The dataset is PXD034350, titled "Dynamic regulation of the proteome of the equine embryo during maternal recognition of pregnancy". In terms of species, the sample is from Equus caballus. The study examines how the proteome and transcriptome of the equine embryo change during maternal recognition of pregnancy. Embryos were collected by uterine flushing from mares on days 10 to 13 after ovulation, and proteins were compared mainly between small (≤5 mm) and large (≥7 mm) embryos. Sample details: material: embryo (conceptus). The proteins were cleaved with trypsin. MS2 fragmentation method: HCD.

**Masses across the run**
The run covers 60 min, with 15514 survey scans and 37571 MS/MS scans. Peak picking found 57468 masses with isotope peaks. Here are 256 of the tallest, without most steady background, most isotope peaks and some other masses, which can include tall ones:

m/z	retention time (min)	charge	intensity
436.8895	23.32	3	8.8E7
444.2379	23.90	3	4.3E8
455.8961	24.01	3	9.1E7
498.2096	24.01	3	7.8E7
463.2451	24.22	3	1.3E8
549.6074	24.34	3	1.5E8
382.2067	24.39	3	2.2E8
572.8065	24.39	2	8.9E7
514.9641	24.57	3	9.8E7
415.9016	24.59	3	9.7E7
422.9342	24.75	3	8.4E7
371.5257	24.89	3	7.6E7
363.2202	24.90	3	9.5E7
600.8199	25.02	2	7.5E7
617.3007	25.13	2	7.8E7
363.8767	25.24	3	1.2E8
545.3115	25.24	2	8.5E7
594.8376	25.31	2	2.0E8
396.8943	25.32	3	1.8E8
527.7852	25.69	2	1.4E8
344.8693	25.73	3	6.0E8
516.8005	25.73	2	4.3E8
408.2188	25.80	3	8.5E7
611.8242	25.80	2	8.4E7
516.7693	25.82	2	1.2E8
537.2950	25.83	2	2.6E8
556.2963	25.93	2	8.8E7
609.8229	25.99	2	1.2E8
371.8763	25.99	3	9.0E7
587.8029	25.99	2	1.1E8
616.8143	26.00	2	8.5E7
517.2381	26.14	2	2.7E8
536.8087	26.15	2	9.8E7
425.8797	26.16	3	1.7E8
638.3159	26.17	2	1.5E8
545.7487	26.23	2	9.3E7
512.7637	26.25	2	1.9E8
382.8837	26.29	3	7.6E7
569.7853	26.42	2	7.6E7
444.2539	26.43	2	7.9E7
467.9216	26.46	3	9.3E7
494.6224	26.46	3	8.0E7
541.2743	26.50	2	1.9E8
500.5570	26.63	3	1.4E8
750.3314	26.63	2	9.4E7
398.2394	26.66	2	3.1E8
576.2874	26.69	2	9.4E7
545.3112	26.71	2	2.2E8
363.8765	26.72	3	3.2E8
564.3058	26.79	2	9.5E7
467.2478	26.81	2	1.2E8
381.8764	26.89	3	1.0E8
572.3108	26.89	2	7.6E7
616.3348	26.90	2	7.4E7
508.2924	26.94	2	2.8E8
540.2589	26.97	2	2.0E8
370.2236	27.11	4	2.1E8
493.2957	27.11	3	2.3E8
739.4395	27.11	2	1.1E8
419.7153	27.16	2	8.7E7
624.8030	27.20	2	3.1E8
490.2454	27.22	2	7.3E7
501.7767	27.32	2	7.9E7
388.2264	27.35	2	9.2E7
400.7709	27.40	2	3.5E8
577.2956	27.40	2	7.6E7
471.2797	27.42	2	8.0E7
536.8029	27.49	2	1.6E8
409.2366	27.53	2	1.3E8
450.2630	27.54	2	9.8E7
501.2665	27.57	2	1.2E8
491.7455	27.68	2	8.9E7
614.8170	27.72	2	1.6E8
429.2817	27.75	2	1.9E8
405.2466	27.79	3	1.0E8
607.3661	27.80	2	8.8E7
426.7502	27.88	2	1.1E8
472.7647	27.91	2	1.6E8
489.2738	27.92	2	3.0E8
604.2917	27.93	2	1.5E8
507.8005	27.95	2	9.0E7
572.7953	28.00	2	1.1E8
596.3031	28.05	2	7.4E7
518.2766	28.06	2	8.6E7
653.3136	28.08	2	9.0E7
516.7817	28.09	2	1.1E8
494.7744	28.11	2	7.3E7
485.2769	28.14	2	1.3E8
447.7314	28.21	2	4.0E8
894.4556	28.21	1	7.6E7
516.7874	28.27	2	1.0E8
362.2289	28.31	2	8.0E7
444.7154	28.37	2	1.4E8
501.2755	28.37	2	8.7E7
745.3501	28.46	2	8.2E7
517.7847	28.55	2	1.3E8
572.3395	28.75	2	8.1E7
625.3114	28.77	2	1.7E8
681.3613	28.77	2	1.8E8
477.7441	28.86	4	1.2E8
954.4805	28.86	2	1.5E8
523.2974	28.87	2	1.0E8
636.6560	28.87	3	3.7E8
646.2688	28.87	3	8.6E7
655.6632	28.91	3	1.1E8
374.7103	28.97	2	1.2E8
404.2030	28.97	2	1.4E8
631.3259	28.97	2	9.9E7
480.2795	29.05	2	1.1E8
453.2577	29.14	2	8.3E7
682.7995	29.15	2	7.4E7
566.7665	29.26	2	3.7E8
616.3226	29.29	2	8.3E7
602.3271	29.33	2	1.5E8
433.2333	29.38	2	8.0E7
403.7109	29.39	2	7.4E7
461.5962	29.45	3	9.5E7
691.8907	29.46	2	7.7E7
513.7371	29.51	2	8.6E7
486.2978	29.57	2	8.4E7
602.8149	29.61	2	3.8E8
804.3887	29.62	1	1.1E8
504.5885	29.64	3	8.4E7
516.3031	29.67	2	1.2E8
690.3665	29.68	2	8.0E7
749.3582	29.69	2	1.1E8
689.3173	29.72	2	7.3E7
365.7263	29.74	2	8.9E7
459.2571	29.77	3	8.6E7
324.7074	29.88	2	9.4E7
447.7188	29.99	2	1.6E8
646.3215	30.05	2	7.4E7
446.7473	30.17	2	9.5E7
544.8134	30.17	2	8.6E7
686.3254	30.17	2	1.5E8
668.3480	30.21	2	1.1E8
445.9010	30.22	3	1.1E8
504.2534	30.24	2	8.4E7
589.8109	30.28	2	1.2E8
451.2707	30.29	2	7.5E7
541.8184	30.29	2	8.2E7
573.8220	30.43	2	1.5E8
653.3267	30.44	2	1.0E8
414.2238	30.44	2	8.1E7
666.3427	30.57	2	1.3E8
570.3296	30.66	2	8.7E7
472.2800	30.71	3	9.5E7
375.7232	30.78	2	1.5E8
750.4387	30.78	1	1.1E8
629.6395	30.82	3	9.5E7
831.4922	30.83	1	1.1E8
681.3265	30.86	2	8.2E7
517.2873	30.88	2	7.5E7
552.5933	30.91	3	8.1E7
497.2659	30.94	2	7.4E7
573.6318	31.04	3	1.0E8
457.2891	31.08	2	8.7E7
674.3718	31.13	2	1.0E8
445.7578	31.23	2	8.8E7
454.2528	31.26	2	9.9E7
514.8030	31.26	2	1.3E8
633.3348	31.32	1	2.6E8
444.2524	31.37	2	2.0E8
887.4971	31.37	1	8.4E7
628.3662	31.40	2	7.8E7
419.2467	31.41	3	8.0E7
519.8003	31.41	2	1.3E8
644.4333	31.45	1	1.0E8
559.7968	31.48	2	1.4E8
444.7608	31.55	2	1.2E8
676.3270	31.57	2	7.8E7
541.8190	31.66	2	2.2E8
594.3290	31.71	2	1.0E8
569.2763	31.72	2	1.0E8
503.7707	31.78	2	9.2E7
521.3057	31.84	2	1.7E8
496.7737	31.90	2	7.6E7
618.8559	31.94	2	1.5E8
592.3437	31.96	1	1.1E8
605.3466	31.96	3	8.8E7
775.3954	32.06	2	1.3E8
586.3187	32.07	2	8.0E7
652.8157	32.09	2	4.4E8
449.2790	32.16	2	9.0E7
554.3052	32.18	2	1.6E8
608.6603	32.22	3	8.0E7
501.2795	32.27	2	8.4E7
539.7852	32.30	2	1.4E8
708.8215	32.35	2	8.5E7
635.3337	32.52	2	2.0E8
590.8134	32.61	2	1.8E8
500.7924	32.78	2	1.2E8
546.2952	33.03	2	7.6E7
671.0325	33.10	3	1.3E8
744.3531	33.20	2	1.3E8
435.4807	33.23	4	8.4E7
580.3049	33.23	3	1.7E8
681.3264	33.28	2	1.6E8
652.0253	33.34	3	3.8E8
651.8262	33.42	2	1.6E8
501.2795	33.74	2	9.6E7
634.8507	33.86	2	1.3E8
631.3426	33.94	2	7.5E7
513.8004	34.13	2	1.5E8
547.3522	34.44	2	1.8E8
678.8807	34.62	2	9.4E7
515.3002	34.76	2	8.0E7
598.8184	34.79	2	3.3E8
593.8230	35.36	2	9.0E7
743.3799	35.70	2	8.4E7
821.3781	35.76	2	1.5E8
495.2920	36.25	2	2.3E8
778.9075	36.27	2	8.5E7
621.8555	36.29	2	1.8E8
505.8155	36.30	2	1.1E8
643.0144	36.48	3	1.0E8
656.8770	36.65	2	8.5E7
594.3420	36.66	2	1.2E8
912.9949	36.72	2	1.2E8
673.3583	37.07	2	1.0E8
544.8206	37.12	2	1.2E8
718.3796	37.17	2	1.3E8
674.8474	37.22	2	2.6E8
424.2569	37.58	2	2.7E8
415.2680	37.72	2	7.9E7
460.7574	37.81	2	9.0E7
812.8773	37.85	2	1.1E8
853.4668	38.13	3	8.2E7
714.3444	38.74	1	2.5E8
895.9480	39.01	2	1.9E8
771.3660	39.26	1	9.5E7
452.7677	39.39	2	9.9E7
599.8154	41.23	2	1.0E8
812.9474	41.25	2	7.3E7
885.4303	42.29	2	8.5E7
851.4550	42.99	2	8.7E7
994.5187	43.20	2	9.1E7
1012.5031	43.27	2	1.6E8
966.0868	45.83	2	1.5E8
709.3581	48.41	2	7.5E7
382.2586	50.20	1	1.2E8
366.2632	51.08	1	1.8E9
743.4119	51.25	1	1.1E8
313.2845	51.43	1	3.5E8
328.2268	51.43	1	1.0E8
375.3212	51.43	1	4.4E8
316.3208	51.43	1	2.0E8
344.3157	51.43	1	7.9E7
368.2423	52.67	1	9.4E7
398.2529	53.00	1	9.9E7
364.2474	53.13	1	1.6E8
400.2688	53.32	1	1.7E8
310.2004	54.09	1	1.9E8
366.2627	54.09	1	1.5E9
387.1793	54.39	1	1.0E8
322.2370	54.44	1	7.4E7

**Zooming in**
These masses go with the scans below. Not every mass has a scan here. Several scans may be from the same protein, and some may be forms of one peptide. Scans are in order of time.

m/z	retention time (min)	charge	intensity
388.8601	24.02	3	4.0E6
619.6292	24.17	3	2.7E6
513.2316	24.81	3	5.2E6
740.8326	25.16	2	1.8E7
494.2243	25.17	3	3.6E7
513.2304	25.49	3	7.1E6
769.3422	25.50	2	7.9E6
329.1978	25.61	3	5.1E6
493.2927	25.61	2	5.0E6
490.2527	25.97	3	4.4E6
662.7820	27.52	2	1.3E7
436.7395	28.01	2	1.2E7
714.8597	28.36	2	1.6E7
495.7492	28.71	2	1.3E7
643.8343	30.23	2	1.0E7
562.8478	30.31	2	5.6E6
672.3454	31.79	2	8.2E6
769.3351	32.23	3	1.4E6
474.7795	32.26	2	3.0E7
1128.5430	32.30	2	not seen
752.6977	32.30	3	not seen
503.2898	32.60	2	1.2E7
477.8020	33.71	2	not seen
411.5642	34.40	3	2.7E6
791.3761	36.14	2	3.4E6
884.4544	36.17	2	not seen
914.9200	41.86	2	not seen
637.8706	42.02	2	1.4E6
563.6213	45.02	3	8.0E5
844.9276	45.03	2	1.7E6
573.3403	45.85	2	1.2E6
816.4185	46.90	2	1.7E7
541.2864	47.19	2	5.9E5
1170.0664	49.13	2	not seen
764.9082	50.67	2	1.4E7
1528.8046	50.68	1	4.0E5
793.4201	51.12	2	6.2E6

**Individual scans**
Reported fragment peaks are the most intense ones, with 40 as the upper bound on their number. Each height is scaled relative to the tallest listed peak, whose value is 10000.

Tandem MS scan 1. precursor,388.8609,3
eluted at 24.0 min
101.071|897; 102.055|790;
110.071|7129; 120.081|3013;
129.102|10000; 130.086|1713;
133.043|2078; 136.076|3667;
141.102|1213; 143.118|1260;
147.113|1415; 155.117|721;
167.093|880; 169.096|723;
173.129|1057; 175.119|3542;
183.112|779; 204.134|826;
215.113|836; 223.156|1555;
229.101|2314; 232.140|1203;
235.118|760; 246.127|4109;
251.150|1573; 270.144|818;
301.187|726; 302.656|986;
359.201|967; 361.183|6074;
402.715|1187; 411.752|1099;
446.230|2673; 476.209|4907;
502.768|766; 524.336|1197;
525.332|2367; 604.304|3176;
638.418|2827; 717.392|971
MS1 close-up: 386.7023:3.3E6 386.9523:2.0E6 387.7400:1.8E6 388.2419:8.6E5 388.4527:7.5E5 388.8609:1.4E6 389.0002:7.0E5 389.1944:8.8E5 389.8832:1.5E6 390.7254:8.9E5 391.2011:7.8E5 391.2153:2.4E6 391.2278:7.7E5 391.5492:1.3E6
What each peak is: a1 133.043; y1 175.119; a2 246.127; y4²⁺ 302.656; y5²⁺ 359.201; y2 361.183; y6²⁺ 402.715; y7²⁺ 446.230; y3 476.209; y8²⁺ 502.768; y4 604.304; y5 717.392
Candidate sequences:
- C[Carbamidomethyl]LSSLKDE[Carbamidomethyl]R (confidence 65%)

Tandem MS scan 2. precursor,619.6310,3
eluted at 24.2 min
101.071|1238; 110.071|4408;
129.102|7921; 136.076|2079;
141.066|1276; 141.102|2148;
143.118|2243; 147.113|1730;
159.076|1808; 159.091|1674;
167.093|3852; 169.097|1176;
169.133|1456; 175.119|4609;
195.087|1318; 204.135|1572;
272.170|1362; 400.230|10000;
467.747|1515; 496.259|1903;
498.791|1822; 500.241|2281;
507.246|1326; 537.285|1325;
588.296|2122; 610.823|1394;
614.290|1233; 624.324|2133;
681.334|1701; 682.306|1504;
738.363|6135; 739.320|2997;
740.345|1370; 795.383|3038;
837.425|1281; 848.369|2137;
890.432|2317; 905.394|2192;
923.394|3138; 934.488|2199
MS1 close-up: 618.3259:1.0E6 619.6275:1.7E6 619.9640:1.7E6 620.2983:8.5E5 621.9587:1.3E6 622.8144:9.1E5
What each peak is: Imm-Q 101.071; Imm-H 110.071; Imm-W 159.091; internal HG-CO 167.093; y1 175.119; internal HG 195.087; y3 400.230; y8²⁺ 467.747; y4 537.285; y5 624.324; y6 738.363; b6 739.320; y7 837.425; b8-H2O 905.394; b8 923.394; y8 934.488
Candidate sequences:
- [Carbamidomethyl]-WATHGEPSPVNSHPQR (confidence 35%)
- WATHGE[Carbamidomethyl]PSPVNSHPQR (confidence 25%)
Same sequence; the site is what is uncertain.

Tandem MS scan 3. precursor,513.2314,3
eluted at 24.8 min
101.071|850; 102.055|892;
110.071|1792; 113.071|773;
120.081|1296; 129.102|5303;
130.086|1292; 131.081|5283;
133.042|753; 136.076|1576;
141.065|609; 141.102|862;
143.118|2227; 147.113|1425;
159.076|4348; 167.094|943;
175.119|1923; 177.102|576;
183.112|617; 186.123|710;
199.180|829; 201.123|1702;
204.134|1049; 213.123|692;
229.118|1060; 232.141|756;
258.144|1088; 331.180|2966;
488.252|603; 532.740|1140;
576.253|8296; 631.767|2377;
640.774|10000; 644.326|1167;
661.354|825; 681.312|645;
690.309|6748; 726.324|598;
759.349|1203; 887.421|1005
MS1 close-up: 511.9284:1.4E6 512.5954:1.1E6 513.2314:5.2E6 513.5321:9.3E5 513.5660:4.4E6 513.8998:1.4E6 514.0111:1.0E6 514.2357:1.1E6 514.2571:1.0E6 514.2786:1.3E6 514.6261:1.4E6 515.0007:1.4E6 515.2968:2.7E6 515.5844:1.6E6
What each peak is: nothing assigned
Candidate sequences: not identified

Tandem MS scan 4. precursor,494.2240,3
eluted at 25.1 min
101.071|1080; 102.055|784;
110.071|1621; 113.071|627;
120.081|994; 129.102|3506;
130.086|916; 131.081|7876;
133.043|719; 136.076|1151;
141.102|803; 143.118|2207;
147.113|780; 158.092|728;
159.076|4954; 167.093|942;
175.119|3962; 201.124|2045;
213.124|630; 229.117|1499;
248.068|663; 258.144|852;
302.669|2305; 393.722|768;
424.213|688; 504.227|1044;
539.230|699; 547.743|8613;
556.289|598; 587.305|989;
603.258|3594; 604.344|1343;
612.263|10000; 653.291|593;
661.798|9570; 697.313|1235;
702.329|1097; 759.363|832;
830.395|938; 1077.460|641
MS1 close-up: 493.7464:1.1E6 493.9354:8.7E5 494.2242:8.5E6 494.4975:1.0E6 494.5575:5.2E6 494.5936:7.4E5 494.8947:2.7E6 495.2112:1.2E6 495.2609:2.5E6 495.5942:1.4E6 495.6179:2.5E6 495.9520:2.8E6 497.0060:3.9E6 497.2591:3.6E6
What each peak is: Imm-Q 101.071; Imm-E 102.055; a2 131.081; Imm-C(cam) 133.043; y1-NH3 158.092; b2 159.076; y1 175.119; internal VE-CO 201.124; internal VE 229.117; internal SC[Carbamidomethyl] 248.068; b3 258.144; y4²⁺ 302.669; y6²⁺ 424.213; y7²⁺ 504.227; y8-NH3²⁺ 539.230; y8²⁺ 547.743; y4-NH3 587.305; y9-H2O²⁺ 603.258; y9²⁺ 612.263; y10-NH3²⁺ 653.291; y10²⁺ 661.798; y11²⁺ 697.313; y5-NH3 702.329; y6-NH3 830.395; y8-NH3 1077.460
Candidate sequences:
- SAVESC[Carbamidomethyl]QDSWRR (confidence 99%)

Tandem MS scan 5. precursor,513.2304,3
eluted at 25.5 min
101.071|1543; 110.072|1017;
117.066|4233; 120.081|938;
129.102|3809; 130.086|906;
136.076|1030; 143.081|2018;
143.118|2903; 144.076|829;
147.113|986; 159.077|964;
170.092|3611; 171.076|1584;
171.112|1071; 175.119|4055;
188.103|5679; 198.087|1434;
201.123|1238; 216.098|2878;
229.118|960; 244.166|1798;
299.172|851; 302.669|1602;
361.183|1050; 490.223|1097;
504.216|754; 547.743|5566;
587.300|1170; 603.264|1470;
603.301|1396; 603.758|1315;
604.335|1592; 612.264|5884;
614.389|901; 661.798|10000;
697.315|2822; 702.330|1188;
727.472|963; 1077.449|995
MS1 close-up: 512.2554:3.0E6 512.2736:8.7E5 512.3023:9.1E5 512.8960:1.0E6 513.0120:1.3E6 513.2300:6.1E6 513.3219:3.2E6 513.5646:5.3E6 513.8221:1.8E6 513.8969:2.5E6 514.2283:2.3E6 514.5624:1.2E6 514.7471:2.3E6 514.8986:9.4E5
Against scan 4, the neutral mass is about 57.02 Da heavier. Recurring here: scan 4's y1, y4²⁺, y8²⁺, y9²⁺, y10²⁺ and y11²⁺. Moved by the same mass: scan 4's b2 to 216.098.
What each peak is: Imm-Q 101.071; a1 117.066; internal AV-CO 143.118; internal AV 171.112; y1 175.119; a2 188.103; b2-H2O 198.087; internal VE-CO 201.123; b2 216.098; internal VE 229.118; y4²⁺ 302.669; y8²⁺ 547.743; y4-NH3 587.300; y9-H2O²⁺ 603.264; y4 604.335; y9²⁺ 612.264; y10²⁺ 661.798; y11²⁺ 697.315; y5-NH3 702.330; y8-NH3 1077.449
Candidate sequences:
- [Carbamidomethyl]-SAVESC[Carbamidomethyl]QDSWRR (confidence 90%)

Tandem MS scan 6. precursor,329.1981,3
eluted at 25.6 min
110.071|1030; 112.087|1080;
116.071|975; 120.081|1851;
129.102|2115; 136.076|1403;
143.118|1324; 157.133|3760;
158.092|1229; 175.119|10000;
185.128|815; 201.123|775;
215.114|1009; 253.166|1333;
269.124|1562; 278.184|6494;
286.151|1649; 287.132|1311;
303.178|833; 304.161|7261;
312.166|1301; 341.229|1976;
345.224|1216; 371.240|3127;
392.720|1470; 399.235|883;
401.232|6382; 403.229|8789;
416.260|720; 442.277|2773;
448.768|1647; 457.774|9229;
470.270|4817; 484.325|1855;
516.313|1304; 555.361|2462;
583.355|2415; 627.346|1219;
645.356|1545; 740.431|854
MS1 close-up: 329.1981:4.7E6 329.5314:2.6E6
What each peak is: Imm-R-NH3 112.087; a2 157.133; y1-NH3 158.092; y1 175.119; b2 185.128; y2-H2O 286.151; y2-NH3 287.132; y2 304.161; b3 341.229; y6-NH3²⁺ 392.720; internal LRE 399.235; y6²⁺ 401.232; y3 403.229; a4 442.277; y7-H2O²⁺ 448.768; y7²⁺ 457.774; b4 470.270; y4 516.313; a5 555.361; b5 583.355; y5-H2O 627.346; y5 645.356
Candidate sequences:
- ALREIVER (confidence 99%)

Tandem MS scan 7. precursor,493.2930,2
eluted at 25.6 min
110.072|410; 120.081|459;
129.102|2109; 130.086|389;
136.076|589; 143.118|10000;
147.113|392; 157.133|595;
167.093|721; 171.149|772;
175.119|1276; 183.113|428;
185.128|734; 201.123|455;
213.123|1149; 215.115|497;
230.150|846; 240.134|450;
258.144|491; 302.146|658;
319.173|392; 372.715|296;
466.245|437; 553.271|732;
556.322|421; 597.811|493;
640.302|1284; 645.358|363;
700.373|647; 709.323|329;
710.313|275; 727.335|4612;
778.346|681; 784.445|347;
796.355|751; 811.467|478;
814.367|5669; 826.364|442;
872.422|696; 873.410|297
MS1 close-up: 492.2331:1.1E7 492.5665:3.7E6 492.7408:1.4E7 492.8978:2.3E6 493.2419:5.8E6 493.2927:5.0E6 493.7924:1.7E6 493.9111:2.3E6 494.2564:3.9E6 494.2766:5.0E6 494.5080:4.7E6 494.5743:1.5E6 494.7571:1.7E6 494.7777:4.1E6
The same neutral mass as scan 6, at another charge and at about the same time. The peaks in common include that scan's b2, y1 and y5.
What each peak is: a2 157.133; y1 175.119; b2 185.128; y5 645.358; y6-NH3 784.445; b7 811.467
Candidate sequences:
- ALREIVER (confidence 90%)

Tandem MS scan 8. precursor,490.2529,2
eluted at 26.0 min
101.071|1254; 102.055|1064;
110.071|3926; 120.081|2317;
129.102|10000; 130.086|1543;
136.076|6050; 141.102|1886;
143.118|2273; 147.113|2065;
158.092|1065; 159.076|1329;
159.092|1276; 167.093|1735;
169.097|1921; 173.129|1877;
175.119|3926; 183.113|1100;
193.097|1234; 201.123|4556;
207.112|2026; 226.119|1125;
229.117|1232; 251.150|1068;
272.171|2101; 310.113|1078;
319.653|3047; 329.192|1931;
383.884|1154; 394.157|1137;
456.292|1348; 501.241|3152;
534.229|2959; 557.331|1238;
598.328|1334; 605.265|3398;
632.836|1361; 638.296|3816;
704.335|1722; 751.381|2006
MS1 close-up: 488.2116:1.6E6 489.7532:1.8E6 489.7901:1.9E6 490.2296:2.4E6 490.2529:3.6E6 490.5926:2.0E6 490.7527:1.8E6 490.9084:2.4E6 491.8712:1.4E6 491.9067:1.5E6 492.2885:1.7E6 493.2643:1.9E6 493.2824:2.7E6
What each peak is: Imm-H 110.071; y1-NH3 158.092; y1 175.119; a2 201.123; b2 229.117; y5²⁺ 319.653; y3 329.192; y4 501.241; y5 638.296; y6 751.381
Candidate sequences:
- DIIHD[Carbamidomethyl]PGR (confidence 70%)

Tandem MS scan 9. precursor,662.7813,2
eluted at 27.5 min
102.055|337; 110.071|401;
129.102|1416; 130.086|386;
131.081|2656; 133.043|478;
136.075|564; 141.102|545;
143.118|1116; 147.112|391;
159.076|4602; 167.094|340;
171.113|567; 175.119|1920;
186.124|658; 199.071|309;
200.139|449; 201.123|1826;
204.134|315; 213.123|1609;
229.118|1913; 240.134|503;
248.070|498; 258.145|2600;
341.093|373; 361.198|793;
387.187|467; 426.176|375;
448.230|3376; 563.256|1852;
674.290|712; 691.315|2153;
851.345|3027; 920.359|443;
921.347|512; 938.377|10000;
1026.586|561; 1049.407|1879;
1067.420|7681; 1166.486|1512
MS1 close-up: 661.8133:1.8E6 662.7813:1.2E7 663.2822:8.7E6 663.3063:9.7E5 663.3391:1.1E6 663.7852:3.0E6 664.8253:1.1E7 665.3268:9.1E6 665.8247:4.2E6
Against scan 4, the neutral mass is about 156.10 Da lighter. Shared peaks include that scan's b2, b3 and y1. Shifted by that mass, divided by the ion's charge: that scan's y7²⁺ to 426.176 (y6²⁺ here).
What each peak is: Imm-E 102.055; a2 131.081; Imm-C(cam) 133.043; internal AV-CO 143.118; b2 159.076; internal AV 171.113; y1 175.119; internal VE-CO 201.123; internal VE 229.118; b3-H2O 240.134; internal SC[Carbamidomethyl] 248.070; b3 258.145; y2 361.198; b4 387.187; y6²⁺ 426.176; y3 448.230; y4 563.256; y5-NH3 674.290; y5 691.315; y6 851.345; y7-H2O 920.359; y7-NH3 921.347; y7 938.377; y8-H2O 1049.407; y8 1067.420; y9 1166.486
Candidate sequences:
- SAVESC[Carbamidomethyl]QDSWR (confidence 99%)

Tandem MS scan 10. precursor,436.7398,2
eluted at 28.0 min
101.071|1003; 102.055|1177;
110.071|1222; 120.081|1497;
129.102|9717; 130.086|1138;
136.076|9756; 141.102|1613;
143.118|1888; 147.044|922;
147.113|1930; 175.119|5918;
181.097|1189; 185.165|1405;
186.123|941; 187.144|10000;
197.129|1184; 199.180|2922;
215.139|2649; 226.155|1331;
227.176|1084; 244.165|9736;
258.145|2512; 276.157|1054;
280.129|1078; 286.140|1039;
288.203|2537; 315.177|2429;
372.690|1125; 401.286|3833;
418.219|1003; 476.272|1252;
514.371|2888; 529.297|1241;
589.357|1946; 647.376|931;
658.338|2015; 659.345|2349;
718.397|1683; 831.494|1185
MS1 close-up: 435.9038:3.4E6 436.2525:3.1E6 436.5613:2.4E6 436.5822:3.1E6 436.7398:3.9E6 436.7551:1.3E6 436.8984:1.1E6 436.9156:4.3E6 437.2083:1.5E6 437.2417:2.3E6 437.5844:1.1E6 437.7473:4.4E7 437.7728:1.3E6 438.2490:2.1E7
What each peak is: Imm-E 102.055; y1-H2O 129.102; y1-NH3 130.086; y1 147.113; a2 187.144; b2-H2O 197.129; b2 215.139; y2-H2O 226.155; y2 244.165; internal GID 286.140; y5 529.297; y6 658.338
Candidate sequences:
- TLEGIDPK (confidence 99%)

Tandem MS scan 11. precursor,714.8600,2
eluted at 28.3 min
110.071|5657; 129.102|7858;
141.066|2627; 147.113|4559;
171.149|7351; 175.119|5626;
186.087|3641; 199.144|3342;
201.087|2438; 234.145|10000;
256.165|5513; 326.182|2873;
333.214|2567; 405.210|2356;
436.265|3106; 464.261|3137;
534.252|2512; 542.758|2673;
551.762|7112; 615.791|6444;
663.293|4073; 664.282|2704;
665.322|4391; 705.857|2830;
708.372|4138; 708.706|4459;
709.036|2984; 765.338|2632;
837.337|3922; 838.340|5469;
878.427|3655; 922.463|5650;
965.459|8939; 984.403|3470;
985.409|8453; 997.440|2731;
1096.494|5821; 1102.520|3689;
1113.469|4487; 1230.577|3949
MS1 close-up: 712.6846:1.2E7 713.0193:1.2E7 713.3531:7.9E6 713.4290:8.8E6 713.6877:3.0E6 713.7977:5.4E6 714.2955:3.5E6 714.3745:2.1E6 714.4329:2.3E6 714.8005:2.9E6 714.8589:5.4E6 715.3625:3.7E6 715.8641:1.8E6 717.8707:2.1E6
What each peak is: nothing assigned
Candidate sequences: none found

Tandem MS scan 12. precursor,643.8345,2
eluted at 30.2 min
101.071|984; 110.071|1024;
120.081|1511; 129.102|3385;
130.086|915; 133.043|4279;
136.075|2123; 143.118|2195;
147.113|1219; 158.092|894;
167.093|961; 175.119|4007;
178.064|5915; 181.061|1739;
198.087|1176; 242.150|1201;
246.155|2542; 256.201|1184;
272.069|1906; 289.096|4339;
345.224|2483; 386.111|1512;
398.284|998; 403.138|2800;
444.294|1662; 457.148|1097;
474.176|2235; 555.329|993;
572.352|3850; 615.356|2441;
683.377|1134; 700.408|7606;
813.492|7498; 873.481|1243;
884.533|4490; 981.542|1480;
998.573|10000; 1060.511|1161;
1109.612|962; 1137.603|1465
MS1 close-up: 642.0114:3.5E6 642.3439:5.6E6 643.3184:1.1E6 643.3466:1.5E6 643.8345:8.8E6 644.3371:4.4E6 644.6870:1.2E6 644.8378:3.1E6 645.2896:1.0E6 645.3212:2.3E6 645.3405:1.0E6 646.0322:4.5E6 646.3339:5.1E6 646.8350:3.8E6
What each peak is: Imm-Q 101.071; a1 133.043; y1-NH3 158.092; y1 175.119; internal LQ 242.150; y2 246.155; b2-NH3 272.069; b2 289.096; y3 345.224; b3-NH3 386.111; b3 403.138; y4 444.294; b4-NH3 457.148; b4 474.176; y5-NH3 555.329; y5 572.352; y6-NH3 683.377; y6 700.408; y7 813.492; y8 884.533; y9-NH3 981.542; y9 998.573; y10-NH3 1109.612
Candidate sequences:
- C[Carbamidomethyl]QNALQQVVAR (confidence 99%)

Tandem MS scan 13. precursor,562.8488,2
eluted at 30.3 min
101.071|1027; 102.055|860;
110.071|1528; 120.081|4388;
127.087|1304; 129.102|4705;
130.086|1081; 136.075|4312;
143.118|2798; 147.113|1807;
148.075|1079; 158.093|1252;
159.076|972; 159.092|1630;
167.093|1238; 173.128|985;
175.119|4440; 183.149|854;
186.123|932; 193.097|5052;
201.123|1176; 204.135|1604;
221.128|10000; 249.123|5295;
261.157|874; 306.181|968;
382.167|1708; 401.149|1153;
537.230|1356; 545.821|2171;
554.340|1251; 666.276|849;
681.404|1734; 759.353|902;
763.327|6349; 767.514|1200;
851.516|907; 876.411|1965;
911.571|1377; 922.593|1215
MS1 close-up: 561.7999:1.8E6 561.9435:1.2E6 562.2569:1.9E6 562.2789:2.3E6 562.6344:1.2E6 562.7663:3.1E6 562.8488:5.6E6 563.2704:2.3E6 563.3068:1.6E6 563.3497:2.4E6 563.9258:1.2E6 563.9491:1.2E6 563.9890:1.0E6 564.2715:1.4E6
What each peak is: y1-NH3 158.093; y1 175.119; p-NH3²⁺ 554.340; b6 681.404; y7 767.514; b8 851.516; y9 911.571
Candidate sequences:
- [Carbamidomethyl]-RGSPLLIGVR (confidence 35%)

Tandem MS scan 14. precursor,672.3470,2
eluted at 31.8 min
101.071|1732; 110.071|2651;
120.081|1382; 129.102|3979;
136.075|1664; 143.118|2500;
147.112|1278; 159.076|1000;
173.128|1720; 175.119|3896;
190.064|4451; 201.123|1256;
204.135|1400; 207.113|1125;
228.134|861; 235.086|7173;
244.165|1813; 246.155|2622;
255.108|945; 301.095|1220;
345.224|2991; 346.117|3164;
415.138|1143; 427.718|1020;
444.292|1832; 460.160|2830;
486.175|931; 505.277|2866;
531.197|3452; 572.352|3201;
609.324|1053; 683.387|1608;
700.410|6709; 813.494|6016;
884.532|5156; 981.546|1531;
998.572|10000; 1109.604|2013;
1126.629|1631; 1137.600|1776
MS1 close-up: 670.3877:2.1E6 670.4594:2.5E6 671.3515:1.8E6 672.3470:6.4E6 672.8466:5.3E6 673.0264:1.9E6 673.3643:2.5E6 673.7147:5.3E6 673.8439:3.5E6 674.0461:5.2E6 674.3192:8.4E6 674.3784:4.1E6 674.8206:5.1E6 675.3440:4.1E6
Against scan 12, this peptide measures about 57.02 Da heavier. Recurring here: that scan's y2, y3, y4, y5, y6, y7, y8 and y9. Shifted by that mass: that scan's b2 to 346.117, b3 to 460.160, b4 to 531.197.
What each peak is: Imm-Q 101.071; y1 175.119; a1 190.064; internal QV 228.134; y2 246.155; y3 345.224; b2 346.117; y4 444.292; b3 460.160; b4 531.197; y5 572.352; y6-NH3 683.387; y6 700.410; y7 813.494; y8 884.532; y9-NH3 981.546; y9 998.572; y10-NH3 1109.604; y10 1126.629
Candidate sequences:
- [Carbamidomethyl]-C[Carbamidomethyl]QNALQQVVAR (confidence 90%)

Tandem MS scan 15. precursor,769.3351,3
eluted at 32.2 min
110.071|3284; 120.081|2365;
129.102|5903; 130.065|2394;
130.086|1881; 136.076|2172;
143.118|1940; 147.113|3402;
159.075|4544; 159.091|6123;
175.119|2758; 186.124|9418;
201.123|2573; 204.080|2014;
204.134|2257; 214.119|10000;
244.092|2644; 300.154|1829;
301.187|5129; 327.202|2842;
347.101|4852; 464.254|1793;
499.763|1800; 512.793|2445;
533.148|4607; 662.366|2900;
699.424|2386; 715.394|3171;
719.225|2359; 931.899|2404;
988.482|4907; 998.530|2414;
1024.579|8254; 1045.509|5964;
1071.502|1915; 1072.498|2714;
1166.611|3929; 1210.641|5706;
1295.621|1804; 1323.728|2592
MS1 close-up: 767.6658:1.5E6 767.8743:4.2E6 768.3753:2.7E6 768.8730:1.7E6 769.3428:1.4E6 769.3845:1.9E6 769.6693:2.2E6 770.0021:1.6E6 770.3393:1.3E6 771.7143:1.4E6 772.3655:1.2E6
What each peak is: Imm-H 110.071; Imm-F 120.081; a2 129.102; y1-NH3 130.086; y1 147.113; Imm-W 159.091; internal PC[Carbamidomethyl]C[Carbamidomethyl]D 533.148; y7 715.394; internal PC[Carbamidomethyl]C[Carbamidomethyl]DW 719.225; y16²⁺ 931.899; y9 988.482; y10 1045.509
Candidate sequences:
- VGTGEPC[Carbamidomethyl]C[Carbamidomethyl]DWVGSE[Carbamidomethyl]GAGHFVK (confidence 20%)
- VGTGEPC[Carbamidomethyl]C[Carbamidomethyl]DWVGSEGAGH[Carbamidomethyl]FVK (confidence 10%)
Same sequence; the site is what is uncertain.

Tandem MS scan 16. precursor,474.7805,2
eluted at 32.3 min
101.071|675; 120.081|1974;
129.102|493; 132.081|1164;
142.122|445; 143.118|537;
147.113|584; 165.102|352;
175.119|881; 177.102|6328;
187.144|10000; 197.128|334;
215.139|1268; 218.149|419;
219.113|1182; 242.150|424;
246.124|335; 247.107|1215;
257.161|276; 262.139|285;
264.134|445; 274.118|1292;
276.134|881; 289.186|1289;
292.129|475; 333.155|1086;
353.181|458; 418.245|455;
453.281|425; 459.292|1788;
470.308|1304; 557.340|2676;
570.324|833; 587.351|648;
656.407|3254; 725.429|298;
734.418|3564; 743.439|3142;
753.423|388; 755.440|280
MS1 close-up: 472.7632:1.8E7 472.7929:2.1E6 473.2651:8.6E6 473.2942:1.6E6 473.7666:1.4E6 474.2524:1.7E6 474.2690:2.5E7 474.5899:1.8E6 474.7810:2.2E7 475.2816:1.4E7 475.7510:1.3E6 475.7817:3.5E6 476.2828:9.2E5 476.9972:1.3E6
What each peak is: Imm-Q 101.071; Imm-F 120.081; y1-H2O 129.102; y1 147.113; a2 187.144; b2-H2O 197.128; b2 215.139; y2 218.149; internal GIA 242.150; internal FQ 276.134; y3 289.186; internal FQG 333.155; y5 459.292; y6-NH3 570.324; y6 587.351; y7 734.418
Candidate sequences:
- TIFQGIAAK (confidence 99%)

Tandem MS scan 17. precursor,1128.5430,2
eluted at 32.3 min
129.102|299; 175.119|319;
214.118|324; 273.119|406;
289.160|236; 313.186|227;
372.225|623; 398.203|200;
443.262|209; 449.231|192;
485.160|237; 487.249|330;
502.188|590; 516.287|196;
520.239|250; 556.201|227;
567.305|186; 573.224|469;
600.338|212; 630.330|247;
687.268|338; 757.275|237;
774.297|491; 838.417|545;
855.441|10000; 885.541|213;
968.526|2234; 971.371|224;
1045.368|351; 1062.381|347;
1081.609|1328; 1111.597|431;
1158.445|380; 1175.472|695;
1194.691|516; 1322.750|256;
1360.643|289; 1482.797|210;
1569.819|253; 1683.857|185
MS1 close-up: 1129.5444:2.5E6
What each peak is: y1 175.119; internal VN 214.118; b2 273.119; y2 289.160; b4-NH3 485.160; b4 502.188; y4 516.287; b5-NH3 556.201; b5 573.224; y5 630.330; b6 687.268; b7-NH3 757.275; b7 774.297; y7-NH3 838.417; y7 855.441; y8 968.526; b9-NH3 1045.368; b9 1062.381; y9 1081.609; b10-NH3 1158.445; b10 1175.472; y10 1194.691; y11 1322.750; y13 1569.819; y14 1683.857
Candidate sequences:
- [Carbamidomethyl]-NTNDANSC[Carbamidomethyl]QIIIPQNQVNR (confidence 40%)
- NTND[Carbamidomethyl]ANSC[Carbamidomethyl]QIIIPQNQVNR (confidence 5%)
Same sequence; the site is what is uncertain.

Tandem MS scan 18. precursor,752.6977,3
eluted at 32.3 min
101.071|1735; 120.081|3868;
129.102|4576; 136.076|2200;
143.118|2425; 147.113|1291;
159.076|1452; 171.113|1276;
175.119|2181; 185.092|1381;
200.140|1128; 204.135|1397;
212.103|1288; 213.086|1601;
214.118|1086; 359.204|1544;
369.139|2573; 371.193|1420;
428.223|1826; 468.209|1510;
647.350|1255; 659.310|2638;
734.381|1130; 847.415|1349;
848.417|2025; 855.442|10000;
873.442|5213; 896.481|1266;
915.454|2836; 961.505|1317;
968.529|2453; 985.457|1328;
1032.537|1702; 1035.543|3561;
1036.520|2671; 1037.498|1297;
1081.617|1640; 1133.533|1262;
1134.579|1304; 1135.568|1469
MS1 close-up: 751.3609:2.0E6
What each peak is: Imm-Q 101.071; y1 175.119; y7²⁺ 428.223; y7 855.442; y8 968.529; y9 1081.617
Candidate sequences:
- NTND[Carbamidomethyl]ANSC[Carbamidomethyl]QIIIPQNQVNR (confidence 20%)
- [Carbamidomethyl]-NTNDANSC[Carbamidomethyl]QIIIPQNQVNR (confidence 10%)
Same sequence; the site is what is uncertain.

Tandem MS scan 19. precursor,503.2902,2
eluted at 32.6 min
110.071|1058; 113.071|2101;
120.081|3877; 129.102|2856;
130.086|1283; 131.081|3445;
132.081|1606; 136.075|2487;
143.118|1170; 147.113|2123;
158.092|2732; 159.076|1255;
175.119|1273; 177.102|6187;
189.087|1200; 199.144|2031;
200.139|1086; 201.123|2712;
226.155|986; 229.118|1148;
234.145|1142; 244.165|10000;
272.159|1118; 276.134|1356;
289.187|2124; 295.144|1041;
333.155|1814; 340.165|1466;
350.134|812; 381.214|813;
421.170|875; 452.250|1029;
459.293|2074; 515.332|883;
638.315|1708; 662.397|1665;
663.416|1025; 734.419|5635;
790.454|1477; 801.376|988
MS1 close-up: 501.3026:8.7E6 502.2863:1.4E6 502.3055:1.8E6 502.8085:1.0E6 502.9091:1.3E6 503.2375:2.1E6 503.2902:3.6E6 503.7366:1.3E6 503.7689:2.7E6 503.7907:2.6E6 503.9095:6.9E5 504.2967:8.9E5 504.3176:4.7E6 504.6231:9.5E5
Compared with scan 16, this peptide measures about 57.02 Da heavier. The peaks in common include scan 16's y1, y3, y5 and y7. Moved by the same mass: scan 16's b2 to 272.159.
What each peak is: Imm-F 120.081; y1-H2O 129.102; y1-NH3 130.086; a1 131.081; y1 147.113; b1 159.076; y2-H2O 200.139; y2-NH3 201.123; a2 244.165; b2 272.159; internal FQ 276.134; y3 289.187; internal FQG 333.155; y5 459.293; y7 734.419
Candidate sequences:
- [Carbamidomethyl]-TIFQGIAAK (confidence 85%)

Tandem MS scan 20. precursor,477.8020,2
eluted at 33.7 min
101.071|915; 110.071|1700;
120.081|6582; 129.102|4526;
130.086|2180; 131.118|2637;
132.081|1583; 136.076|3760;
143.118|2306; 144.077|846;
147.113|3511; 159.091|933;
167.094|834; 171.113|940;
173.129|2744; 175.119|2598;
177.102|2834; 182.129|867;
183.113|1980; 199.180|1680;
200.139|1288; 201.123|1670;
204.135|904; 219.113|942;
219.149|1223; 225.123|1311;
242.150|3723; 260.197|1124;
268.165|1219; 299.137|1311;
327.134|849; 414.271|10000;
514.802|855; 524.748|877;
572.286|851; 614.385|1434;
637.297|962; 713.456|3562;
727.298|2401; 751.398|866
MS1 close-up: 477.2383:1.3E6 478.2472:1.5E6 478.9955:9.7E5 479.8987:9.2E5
What each peak is: Imm-Q 101.071; y1-H2O 129.102; y1-NH3 130.086; y1 147.113; b2-NH3 225.123; b2 242.150; y2 260.197; internal PGI 268.165; y4 414.271; y6 614.385; y7 713.456
Candidate sequences:
- LQVTVPGIK (confidence 99%)

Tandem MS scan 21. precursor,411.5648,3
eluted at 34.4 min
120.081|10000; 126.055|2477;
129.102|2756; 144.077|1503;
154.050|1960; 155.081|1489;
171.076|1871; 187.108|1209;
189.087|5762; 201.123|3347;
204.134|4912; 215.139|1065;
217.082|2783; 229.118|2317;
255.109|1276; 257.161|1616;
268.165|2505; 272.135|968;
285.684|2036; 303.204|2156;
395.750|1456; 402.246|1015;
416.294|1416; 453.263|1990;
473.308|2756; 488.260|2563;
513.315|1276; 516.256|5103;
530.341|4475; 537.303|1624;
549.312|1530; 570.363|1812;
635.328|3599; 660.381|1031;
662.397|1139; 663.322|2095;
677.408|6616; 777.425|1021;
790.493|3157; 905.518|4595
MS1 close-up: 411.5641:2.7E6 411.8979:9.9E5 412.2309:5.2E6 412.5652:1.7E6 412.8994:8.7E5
What each peak is: Imm-F 120.081; a2 201.123; b2 229.118; y4-NH3²⁺ 257.161; y6²⁺ 395.750; y7²⁺ 453.263; y4-NH3 513.315; y4 530.341; y5-NH3 660.381; y5 677.408; y6 790.493; y7 905.518
Candidate sequences:
- VEVDIFELLR (confidence 90%)

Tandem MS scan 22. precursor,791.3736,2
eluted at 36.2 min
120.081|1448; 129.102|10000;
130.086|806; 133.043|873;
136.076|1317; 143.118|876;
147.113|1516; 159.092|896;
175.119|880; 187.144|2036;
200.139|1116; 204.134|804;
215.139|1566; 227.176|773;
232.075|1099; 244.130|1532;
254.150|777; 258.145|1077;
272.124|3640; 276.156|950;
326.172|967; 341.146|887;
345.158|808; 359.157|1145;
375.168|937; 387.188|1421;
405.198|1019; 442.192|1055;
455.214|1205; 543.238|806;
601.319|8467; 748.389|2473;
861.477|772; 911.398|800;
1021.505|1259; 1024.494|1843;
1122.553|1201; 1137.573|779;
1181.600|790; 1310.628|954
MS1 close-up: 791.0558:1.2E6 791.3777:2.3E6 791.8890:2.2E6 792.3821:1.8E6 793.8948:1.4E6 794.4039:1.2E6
What each peak is: Imm-F 120.081; y1-H2O 129.102; y1-NH3 130.086; Imm-C(cam) 133.043; y1 147.113; a2 244.130; y2-H2O 258.145; b2 272.124; y2 276.156; internal PVE 326.172; b3-H2O 341.146; b3 359.157; internal TC[Carbamidomethyl]L 375.168; y3-H2O 387.188; y3 405.198; b4-H2O 442.192; internal PVEE 455.214; b5-H2O 543.238; y5 601.319; y6 748.389; y7 861.477; y8 1021.505; y9 1122.553; y11 1310.628
Candidate sequences:
- VD[Carbamidomethyl]STTC[Carbamidomethyl]LFPVEEK (confidence 40%)
- [Carbamidomethyl]-VDSTTC[Carbamidomethyl]LFPVEEK (confidence 30%)
Same sequence; the site is what is uncertain.

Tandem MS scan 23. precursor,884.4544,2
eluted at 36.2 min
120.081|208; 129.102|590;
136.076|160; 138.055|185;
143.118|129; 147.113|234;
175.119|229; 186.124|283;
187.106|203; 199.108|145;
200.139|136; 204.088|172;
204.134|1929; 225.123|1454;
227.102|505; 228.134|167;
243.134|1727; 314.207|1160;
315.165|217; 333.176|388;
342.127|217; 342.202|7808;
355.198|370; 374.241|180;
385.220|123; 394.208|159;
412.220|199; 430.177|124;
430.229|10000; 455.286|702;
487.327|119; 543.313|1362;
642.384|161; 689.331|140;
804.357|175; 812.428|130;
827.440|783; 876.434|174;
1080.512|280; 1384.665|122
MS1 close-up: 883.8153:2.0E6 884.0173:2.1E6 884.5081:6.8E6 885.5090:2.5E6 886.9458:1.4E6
What each peak is: Imm-F 120.081; y1-H2O 129.102; Imm-Y 136.076; y1 147.113; y4 374.241; y5 487.327; b6 689.331; b7 804.357
Candidate sequences:
- GRVNFDDYTVNLGGLK (confidence 85%)
- GRVNFDDYTVNLGLGK (confidence 5%)
The order of two neighbouring residues is in doubt.

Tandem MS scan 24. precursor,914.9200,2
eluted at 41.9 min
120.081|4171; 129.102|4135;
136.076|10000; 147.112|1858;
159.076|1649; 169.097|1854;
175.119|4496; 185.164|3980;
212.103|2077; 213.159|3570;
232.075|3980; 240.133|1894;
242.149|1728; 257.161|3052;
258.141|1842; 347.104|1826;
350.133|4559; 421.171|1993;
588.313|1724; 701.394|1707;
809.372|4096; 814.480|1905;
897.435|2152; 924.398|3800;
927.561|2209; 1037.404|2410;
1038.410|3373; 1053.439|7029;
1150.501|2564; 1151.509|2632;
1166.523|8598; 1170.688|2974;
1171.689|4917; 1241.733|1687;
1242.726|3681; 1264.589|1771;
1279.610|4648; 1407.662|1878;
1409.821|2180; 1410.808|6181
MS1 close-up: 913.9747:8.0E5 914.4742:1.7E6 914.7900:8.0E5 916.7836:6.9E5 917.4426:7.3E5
What each peak is: nothing assigned
Candidate sequences: no peptide assigned

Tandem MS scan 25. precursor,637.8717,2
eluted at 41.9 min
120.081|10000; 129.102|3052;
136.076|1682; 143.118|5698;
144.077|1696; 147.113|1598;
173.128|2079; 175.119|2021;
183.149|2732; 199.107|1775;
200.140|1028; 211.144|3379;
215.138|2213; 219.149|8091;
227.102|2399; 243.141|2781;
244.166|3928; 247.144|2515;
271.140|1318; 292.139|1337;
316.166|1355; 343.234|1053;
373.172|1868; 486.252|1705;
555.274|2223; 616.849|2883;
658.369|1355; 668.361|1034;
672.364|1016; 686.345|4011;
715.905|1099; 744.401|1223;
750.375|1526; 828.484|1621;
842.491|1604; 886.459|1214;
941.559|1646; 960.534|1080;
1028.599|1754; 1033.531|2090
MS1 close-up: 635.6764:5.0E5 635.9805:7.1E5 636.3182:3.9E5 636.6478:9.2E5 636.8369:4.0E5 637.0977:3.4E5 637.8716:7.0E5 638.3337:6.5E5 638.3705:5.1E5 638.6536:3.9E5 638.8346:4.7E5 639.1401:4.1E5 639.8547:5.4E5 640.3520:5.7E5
What each peak is: Imm-F 120.081; y1-H2O 129.102; y1 147.113; a2 219.149; y2 244.166; b2 247.144; b3-H2O 316.166; y3 343.234; internal ISD[Carbamidomethyl] 373.172; y7 828.484; y8 941.559; y9 1028.599
Candidate sequences:
- FVSISD[Carbamidomethyl]LLVPK (confidence 70%)

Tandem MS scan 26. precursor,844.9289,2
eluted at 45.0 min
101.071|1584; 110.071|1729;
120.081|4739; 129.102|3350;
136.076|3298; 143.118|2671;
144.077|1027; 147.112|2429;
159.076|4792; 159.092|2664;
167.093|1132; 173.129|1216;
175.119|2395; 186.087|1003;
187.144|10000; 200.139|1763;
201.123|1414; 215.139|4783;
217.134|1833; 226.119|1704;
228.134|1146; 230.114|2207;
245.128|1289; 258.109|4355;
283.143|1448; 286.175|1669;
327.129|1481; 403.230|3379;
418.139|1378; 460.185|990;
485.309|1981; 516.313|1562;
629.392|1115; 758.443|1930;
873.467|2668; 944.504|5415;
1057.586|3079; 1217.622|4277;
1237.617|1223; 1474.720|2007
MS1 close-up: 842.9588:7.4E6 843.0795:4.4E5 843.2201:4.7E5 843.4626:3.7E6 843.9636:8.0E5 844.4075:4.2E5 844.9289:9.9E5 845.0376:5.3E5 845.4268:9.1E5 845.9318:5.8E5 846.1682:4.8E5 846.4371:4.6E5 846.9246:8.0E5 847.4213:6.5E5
What each peak is: y1-H2O 129.102; y1 147.112; internal NA 186.087; a2 187.144; y2-H2O 200.139; y2-NH3 201.123; b2 215.139; internal IN 228.134; internal AE[Carbamidomethyl]-CO 230.114; internal AE[Carbamidomethyl] 258.109; b3 286.175; y4 403.230; internal AE[Carbamidomethyl]C[Carbamidomethyl] 418.139; internal E[Carbamidomethyl]C[Carbamidomethyl]L 460.185; y5 516.313; y6 629.392; y7 758.443; y8 873.467; y9 944.504; y10 1057.586; y11 1217.622; y13 1474.720
Candidate sequences:
- TIAE[Carbamidomethyl]C[Carbamidomethyl]LADELINAAK (confidence 90%)

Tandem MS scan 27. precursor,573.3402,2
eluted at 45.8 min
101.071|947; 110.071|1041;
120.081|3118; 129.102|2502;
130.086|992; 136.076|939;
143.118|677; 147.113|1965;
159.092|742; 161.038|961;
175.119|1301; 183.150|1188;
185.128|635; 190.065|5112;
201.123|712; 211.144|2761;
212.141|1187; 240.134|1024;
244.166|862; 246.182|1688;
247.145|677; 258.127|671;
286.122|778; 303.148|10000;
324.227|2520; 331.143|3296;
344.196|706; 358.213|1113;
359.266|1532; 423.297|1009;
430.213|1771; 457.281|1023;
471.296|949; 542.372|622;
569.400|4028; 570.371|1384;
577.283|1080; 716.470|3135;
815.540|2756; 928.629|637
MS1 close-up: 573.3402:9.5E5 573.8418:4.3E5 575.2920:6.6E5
What each peak is: Imm-F 120.081; y1-H2O 129.102; y1-NH3 130.086; y1 147.113; internal PL-CO 183.150; a1 190.065; internal PL 211.144; y2 246.182; internal VF 247.145; a2 303.148; internal PLI 324.227; b2 331.143; internal VFP 344.196; internal FPL 358.213; y3 359.266; internal PLIV 423.297; b3 430.213; internal LVFP 457.281; internal FPLI 471.296; y5 569.400; b4 577.283; y6 716.470; y7 815.540; y8 928.629
Candidate sequences:
- [Carbamidomethyl]-C[Carbamidomethyl]LVFPLIVK (confidence 75%)

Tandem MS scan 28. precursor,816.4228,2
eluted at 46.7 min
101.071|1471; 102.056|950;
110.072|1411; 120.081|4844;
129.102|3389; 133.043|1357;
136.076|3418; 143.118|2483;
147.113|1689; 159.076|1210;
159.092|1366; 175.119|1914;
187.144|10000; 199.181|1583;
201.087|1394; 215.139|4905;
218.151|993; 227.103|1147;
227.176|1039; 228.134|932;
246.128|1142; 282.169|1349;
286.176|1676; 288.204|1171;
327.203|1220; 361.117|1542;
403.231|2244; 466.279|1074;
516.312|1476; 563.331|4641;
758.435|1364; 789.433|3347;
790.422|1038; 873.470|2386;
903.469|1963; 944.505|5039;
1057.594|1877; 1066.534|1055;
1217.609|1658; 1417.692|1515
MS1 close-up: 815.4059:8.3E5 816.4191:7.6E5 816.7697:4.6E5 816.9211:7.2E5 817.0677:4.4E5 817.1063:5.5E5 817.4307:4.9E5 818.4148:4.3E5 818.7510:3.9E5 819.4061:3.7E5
Relative to scan 26, this peptide measures about 57.01 Da lighter. Recurring here: that scan's y1, y4, y5, y7, y8, y9, y10 and y11. Shifted by that mass: that scan's y13 to 1417.692.
What each peak is: Imm-E 102.056; y1-H2O 129.102; Imm-C(cam) 133.043; y1 147.113; a2 187.144; internal LI-CO 199.181; internal AE 201.087; b2 215.139; y2 218.151; internal LI 227.176; internal IN 228.134; b3 286.176; internal AEC[Carbamidomethyl] 361.117; y4 403.231; y5 516.312; y7 758.435; y8 873.470; y9 944.505; y10 1057.594; y11 1217.609; y13 1417.692
Candidate sequences:
- TIAEC[Carbamidomethyl]LADELINAAK (confidence 90%)

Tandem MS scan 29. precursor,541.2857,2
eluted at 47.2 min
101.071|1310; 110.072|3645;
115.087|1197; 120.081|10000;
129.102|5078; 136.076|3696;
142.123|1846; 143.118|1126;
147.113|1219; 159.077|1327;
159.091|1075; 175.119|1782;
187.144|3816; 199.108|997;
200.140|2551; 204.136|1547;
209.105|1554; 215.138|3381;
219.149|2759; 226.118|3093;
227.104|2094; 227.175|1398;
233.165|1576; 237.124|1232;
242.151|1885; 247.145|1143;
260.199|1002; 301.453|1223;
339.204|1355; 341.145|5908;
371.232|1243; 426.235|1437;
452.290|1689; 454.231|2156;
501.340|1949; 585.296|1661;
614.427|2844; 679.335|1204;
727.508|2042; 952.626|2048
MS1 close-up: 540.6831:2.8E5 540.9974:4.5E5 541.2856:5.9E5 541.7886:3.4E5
What each peak is: nothing assigned
Candidate sequences: unidentified

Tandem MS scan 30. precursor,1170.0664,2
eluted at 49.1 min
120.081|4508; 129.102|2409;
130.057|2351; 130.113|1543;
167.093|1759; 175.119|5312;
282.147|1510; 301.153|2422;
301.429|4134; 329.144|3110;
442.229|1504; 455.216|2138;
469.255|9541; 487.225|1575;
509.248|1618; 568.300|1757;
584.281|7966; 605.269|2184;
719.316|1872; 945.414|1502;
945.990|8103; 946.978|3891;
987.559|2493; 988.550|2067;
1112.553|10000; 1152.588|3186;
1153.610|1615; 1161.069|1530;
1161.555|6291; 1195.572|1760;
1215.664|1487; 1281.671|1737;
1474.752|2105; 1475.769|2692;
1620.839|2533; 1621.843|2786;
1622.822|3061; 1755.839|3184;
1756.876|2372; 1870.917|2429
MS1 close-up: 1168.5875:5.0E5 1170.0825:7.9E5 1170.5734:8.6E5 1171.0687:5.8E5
What each peak is: Imm-F 120.081; y1 175.119; y3 469.255; y9-NH3²⁺ 568.300; y4 584.281; b5 605.269; b6 719.316; b8 945.414; y15²⁺ 945.990; y18²⁺ 1112.553; y9 1152.588; p-H2O²⁺ 1161.069; p-NH3²⁺ 1161.555; y10 1281.671; y13 1620.839; y13 13C 1621.843; b14-H2O 1622.822; b15 1755.839; b16 1870.917
Candidate sequences:
- DAFDRNPELENLLLDDFFR (confidence 99%)

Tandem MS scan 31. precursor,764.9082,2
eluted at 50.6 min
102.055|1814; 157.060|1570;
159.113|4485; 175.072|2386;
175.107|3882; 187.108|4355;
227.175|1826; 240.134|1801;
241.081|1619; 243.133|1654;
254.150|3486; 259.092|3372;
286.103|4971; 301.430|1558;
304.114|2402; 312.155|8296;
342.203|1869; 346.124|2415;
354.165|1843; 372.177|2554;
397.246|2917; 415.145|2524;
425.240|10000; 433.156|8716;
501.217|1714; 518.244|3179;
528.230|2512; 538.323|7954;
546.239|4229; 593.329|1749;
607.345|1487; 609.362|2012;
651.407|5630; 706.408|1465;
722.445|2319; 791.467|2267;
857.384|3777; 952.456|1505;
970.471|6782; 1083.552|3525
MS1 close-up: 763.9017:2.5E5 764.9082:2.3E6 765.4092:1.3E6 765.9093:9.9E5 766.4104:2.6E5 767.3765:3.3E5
What each peak is: Imm-E 102.055; b2-H2O 157.060; b2 175.072; y2 175.107; b3-H2O 286.103; b3 304.114; internal PVD 312.155; internal DII 342.203; internal SEE 346.124; internal EEL-H2O 354.165; internal EEL 372.177; b4-H2O 415.145; internal LPVD 425.240; b4 433.156; a5 518.244; b5-H2O 528.230; internal PVDII 538.323; b5 546.239; internal PVDIIL 651.407; b8 857.384; b9-H2O 952.456; b9 970.471; b10 1083.552
Candidate sequences:
- SSEELPVDIILASVG (confidence 99%)

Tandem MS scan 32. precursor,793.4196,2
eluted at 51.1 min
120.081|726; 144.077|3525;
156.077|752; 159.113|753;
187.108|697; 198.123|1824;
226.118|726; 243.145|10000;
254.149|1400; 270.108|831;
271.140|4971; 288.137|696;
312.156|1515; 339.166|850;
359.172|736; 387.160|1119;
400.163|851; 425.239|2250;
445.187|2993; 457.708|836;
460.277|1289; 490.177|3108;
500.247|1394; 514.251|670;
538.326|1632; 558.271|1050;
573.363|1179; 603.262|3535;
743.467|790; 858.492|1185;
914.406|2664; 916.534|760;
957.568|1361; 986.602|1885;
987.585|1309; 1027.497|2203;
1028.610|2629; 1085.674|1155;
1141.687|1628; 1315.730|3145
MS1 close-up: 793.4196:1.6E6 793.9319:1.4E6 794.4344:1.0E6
What each peak is: b4 490.177; b5 603.262; b8 914.406; b9 1027.497
Candidate sequences:
- [Carbamidomethyl]-SSEELPVDIILASVG (confidence 25%)
- SSE[Carbamidomethyl]ELPVDIILASVG (confidence 5%)
- SSEE[Carbamidomethyl]LPVDIILASVG (confidence 5%)
Same sequence; the site is what is uncertain.

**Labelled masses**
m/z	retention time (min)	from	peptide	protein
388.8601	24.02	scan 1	C[Carbamidomethyl]LSSLKDE[Carbamidomethyl]R (uncertain)	PGD, if the peptide is right
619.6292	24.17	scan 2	[Carbamidomethyl]-WATHGEPSPVNSHPQR (only a guess)	GFPT1, if the peptide is right
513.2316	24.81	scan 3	not assigned	-
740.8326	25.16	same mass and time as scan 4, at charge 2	SAVESC[Carbamidomethyl]QDSWRR	PGD
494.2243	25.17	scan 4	SAVESC[Carbamidomethyl]QDSWRR	PGD
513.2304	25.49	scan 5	[Carbamidomethyl]-SAVESC[Carbamidomethyl]QDSWRR	PGD
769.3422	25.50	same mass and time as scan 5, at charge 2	[Carbamidomethyl]-SAVESC[Carbamidomethyl]QDSWRR	PGD
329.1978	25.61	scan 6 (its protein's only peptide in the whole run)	ALREIVER	CAPRIN1 (rests on one peptide)
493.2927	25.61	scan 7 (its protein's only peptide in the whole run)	ALREIVER	CAPRIN1 (rests on one peptide)
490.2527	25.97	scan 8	DIIHD[Carbamidomethyl]PGR (uncertain)	RPL8, if the peptide is right
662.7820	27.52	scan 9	SAVESC[Carbamidomethyl]QDSWR	PGD
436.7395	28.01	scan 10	TLEGIDPK	GDI2
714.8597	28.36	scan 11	not assigned	-
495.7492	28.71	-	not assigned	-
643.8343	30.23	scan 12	C[Carbamidomethyl]QNALQQVVAR	GFPT1
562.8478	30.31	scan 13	[Carbamidomethyl]-RGSPLLIGVR (only a guess)	GFPT1, if the peptide is right
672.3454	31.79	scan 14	[Carbamidomethyl]-C[Carbamidomethyl]QNALQQVVAR	GFPT1
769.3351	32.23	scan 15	VGTGEPC[Carbamidomethyl]C[Carbamidomethyl]DWVGSE[Carbamidomethyl]GAGHFVK (only a guess)	PGD, if the peptide is right
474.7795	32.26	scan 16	TIFQGIAAK	PGD
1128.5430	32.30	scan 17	[Carbamidomethyl]-NTNDANSC[Carbamidomethyl]QIIIPQNQVNR (only a guess)	GDI2, if the peptide is right
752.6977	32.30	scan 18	NTND[Carbamidomethyl]ANSC[Carbamidomethyl]QIIIPQNQVNR (only a guess)	GDI2, if the peptide is right
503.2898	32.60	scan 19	[Carbamidomethyl]-TIFQGIAAK	PGD
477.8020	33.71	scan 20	LQVTVPGIK	AHNAK
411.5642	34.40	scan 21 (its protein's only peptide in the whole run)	VEVDIFELLR	GRIK4 (rests on one peptide)
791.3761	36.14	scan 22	VD[Carbamidomethyl]STTC[Carbamidomethyl]LFPVEEK (only a guess)	GFPT1, if the peptide is right
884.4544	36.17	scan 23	GRVNFDDYTVNLGGLK	GFPT1
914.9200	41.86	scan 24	not assigned	-
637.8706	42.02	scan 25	FVSISD[Carbamidomethyl]LLVPK (uncertain)	GDI2, if the peptide is right
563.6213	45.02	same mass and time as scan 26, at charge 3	TIAE[Carbamidomethyl]C[Carbamidomethyl]LADELINAAK	RPS5
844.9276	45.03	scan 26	TIAE[Carbamidomethyl]C[Carbamidomethyl]LADELINAAK	RPS5
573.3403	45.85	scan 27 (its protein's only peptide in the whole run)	[Carbamidomethyl]-C[Carbamidomethyl]LVFPLIVK (uncertain)	OXA1L, if the peptide is right (rests on one peptide)
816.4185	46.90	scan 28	TIAEC[Carbamidomethyl]LADELINAAK	RPS5
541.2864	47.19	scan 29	not assigned	-
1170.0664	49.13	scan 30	DAFDRNPELENLLLDDFFR	PGD
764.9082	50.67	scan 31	SSEELPVDIILASVG	COPG1
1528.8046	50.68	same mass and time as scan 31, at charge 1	SSEELPVDIILASVG	COPG1
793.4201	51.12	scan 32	[Carbamidomethyl]-SSEELPVDIILASVG (only a guess)	COPG1, if the peptide is right

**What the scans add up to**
- Scans 4, 5, 9, 16, 19 and 30: 4 peptides of 6-phosphogluconate dehydrogenase, decarboxylating (PGD, A0A9L0TPP8). These scans cover residues 212-220 and 435-465 of its 540 residues. Scans 1 and 15 may belong here too.
- Scans 12, 14 and 23: 2 peptides of glutamine--fructose-6-phosphate transaminase (isomerizing) (GFPT1, A0A9L0SRQ5). These scans cover residues 365-380 and 625-635 of its 704 residues. Scans 2, 13 and 22 may belong here too.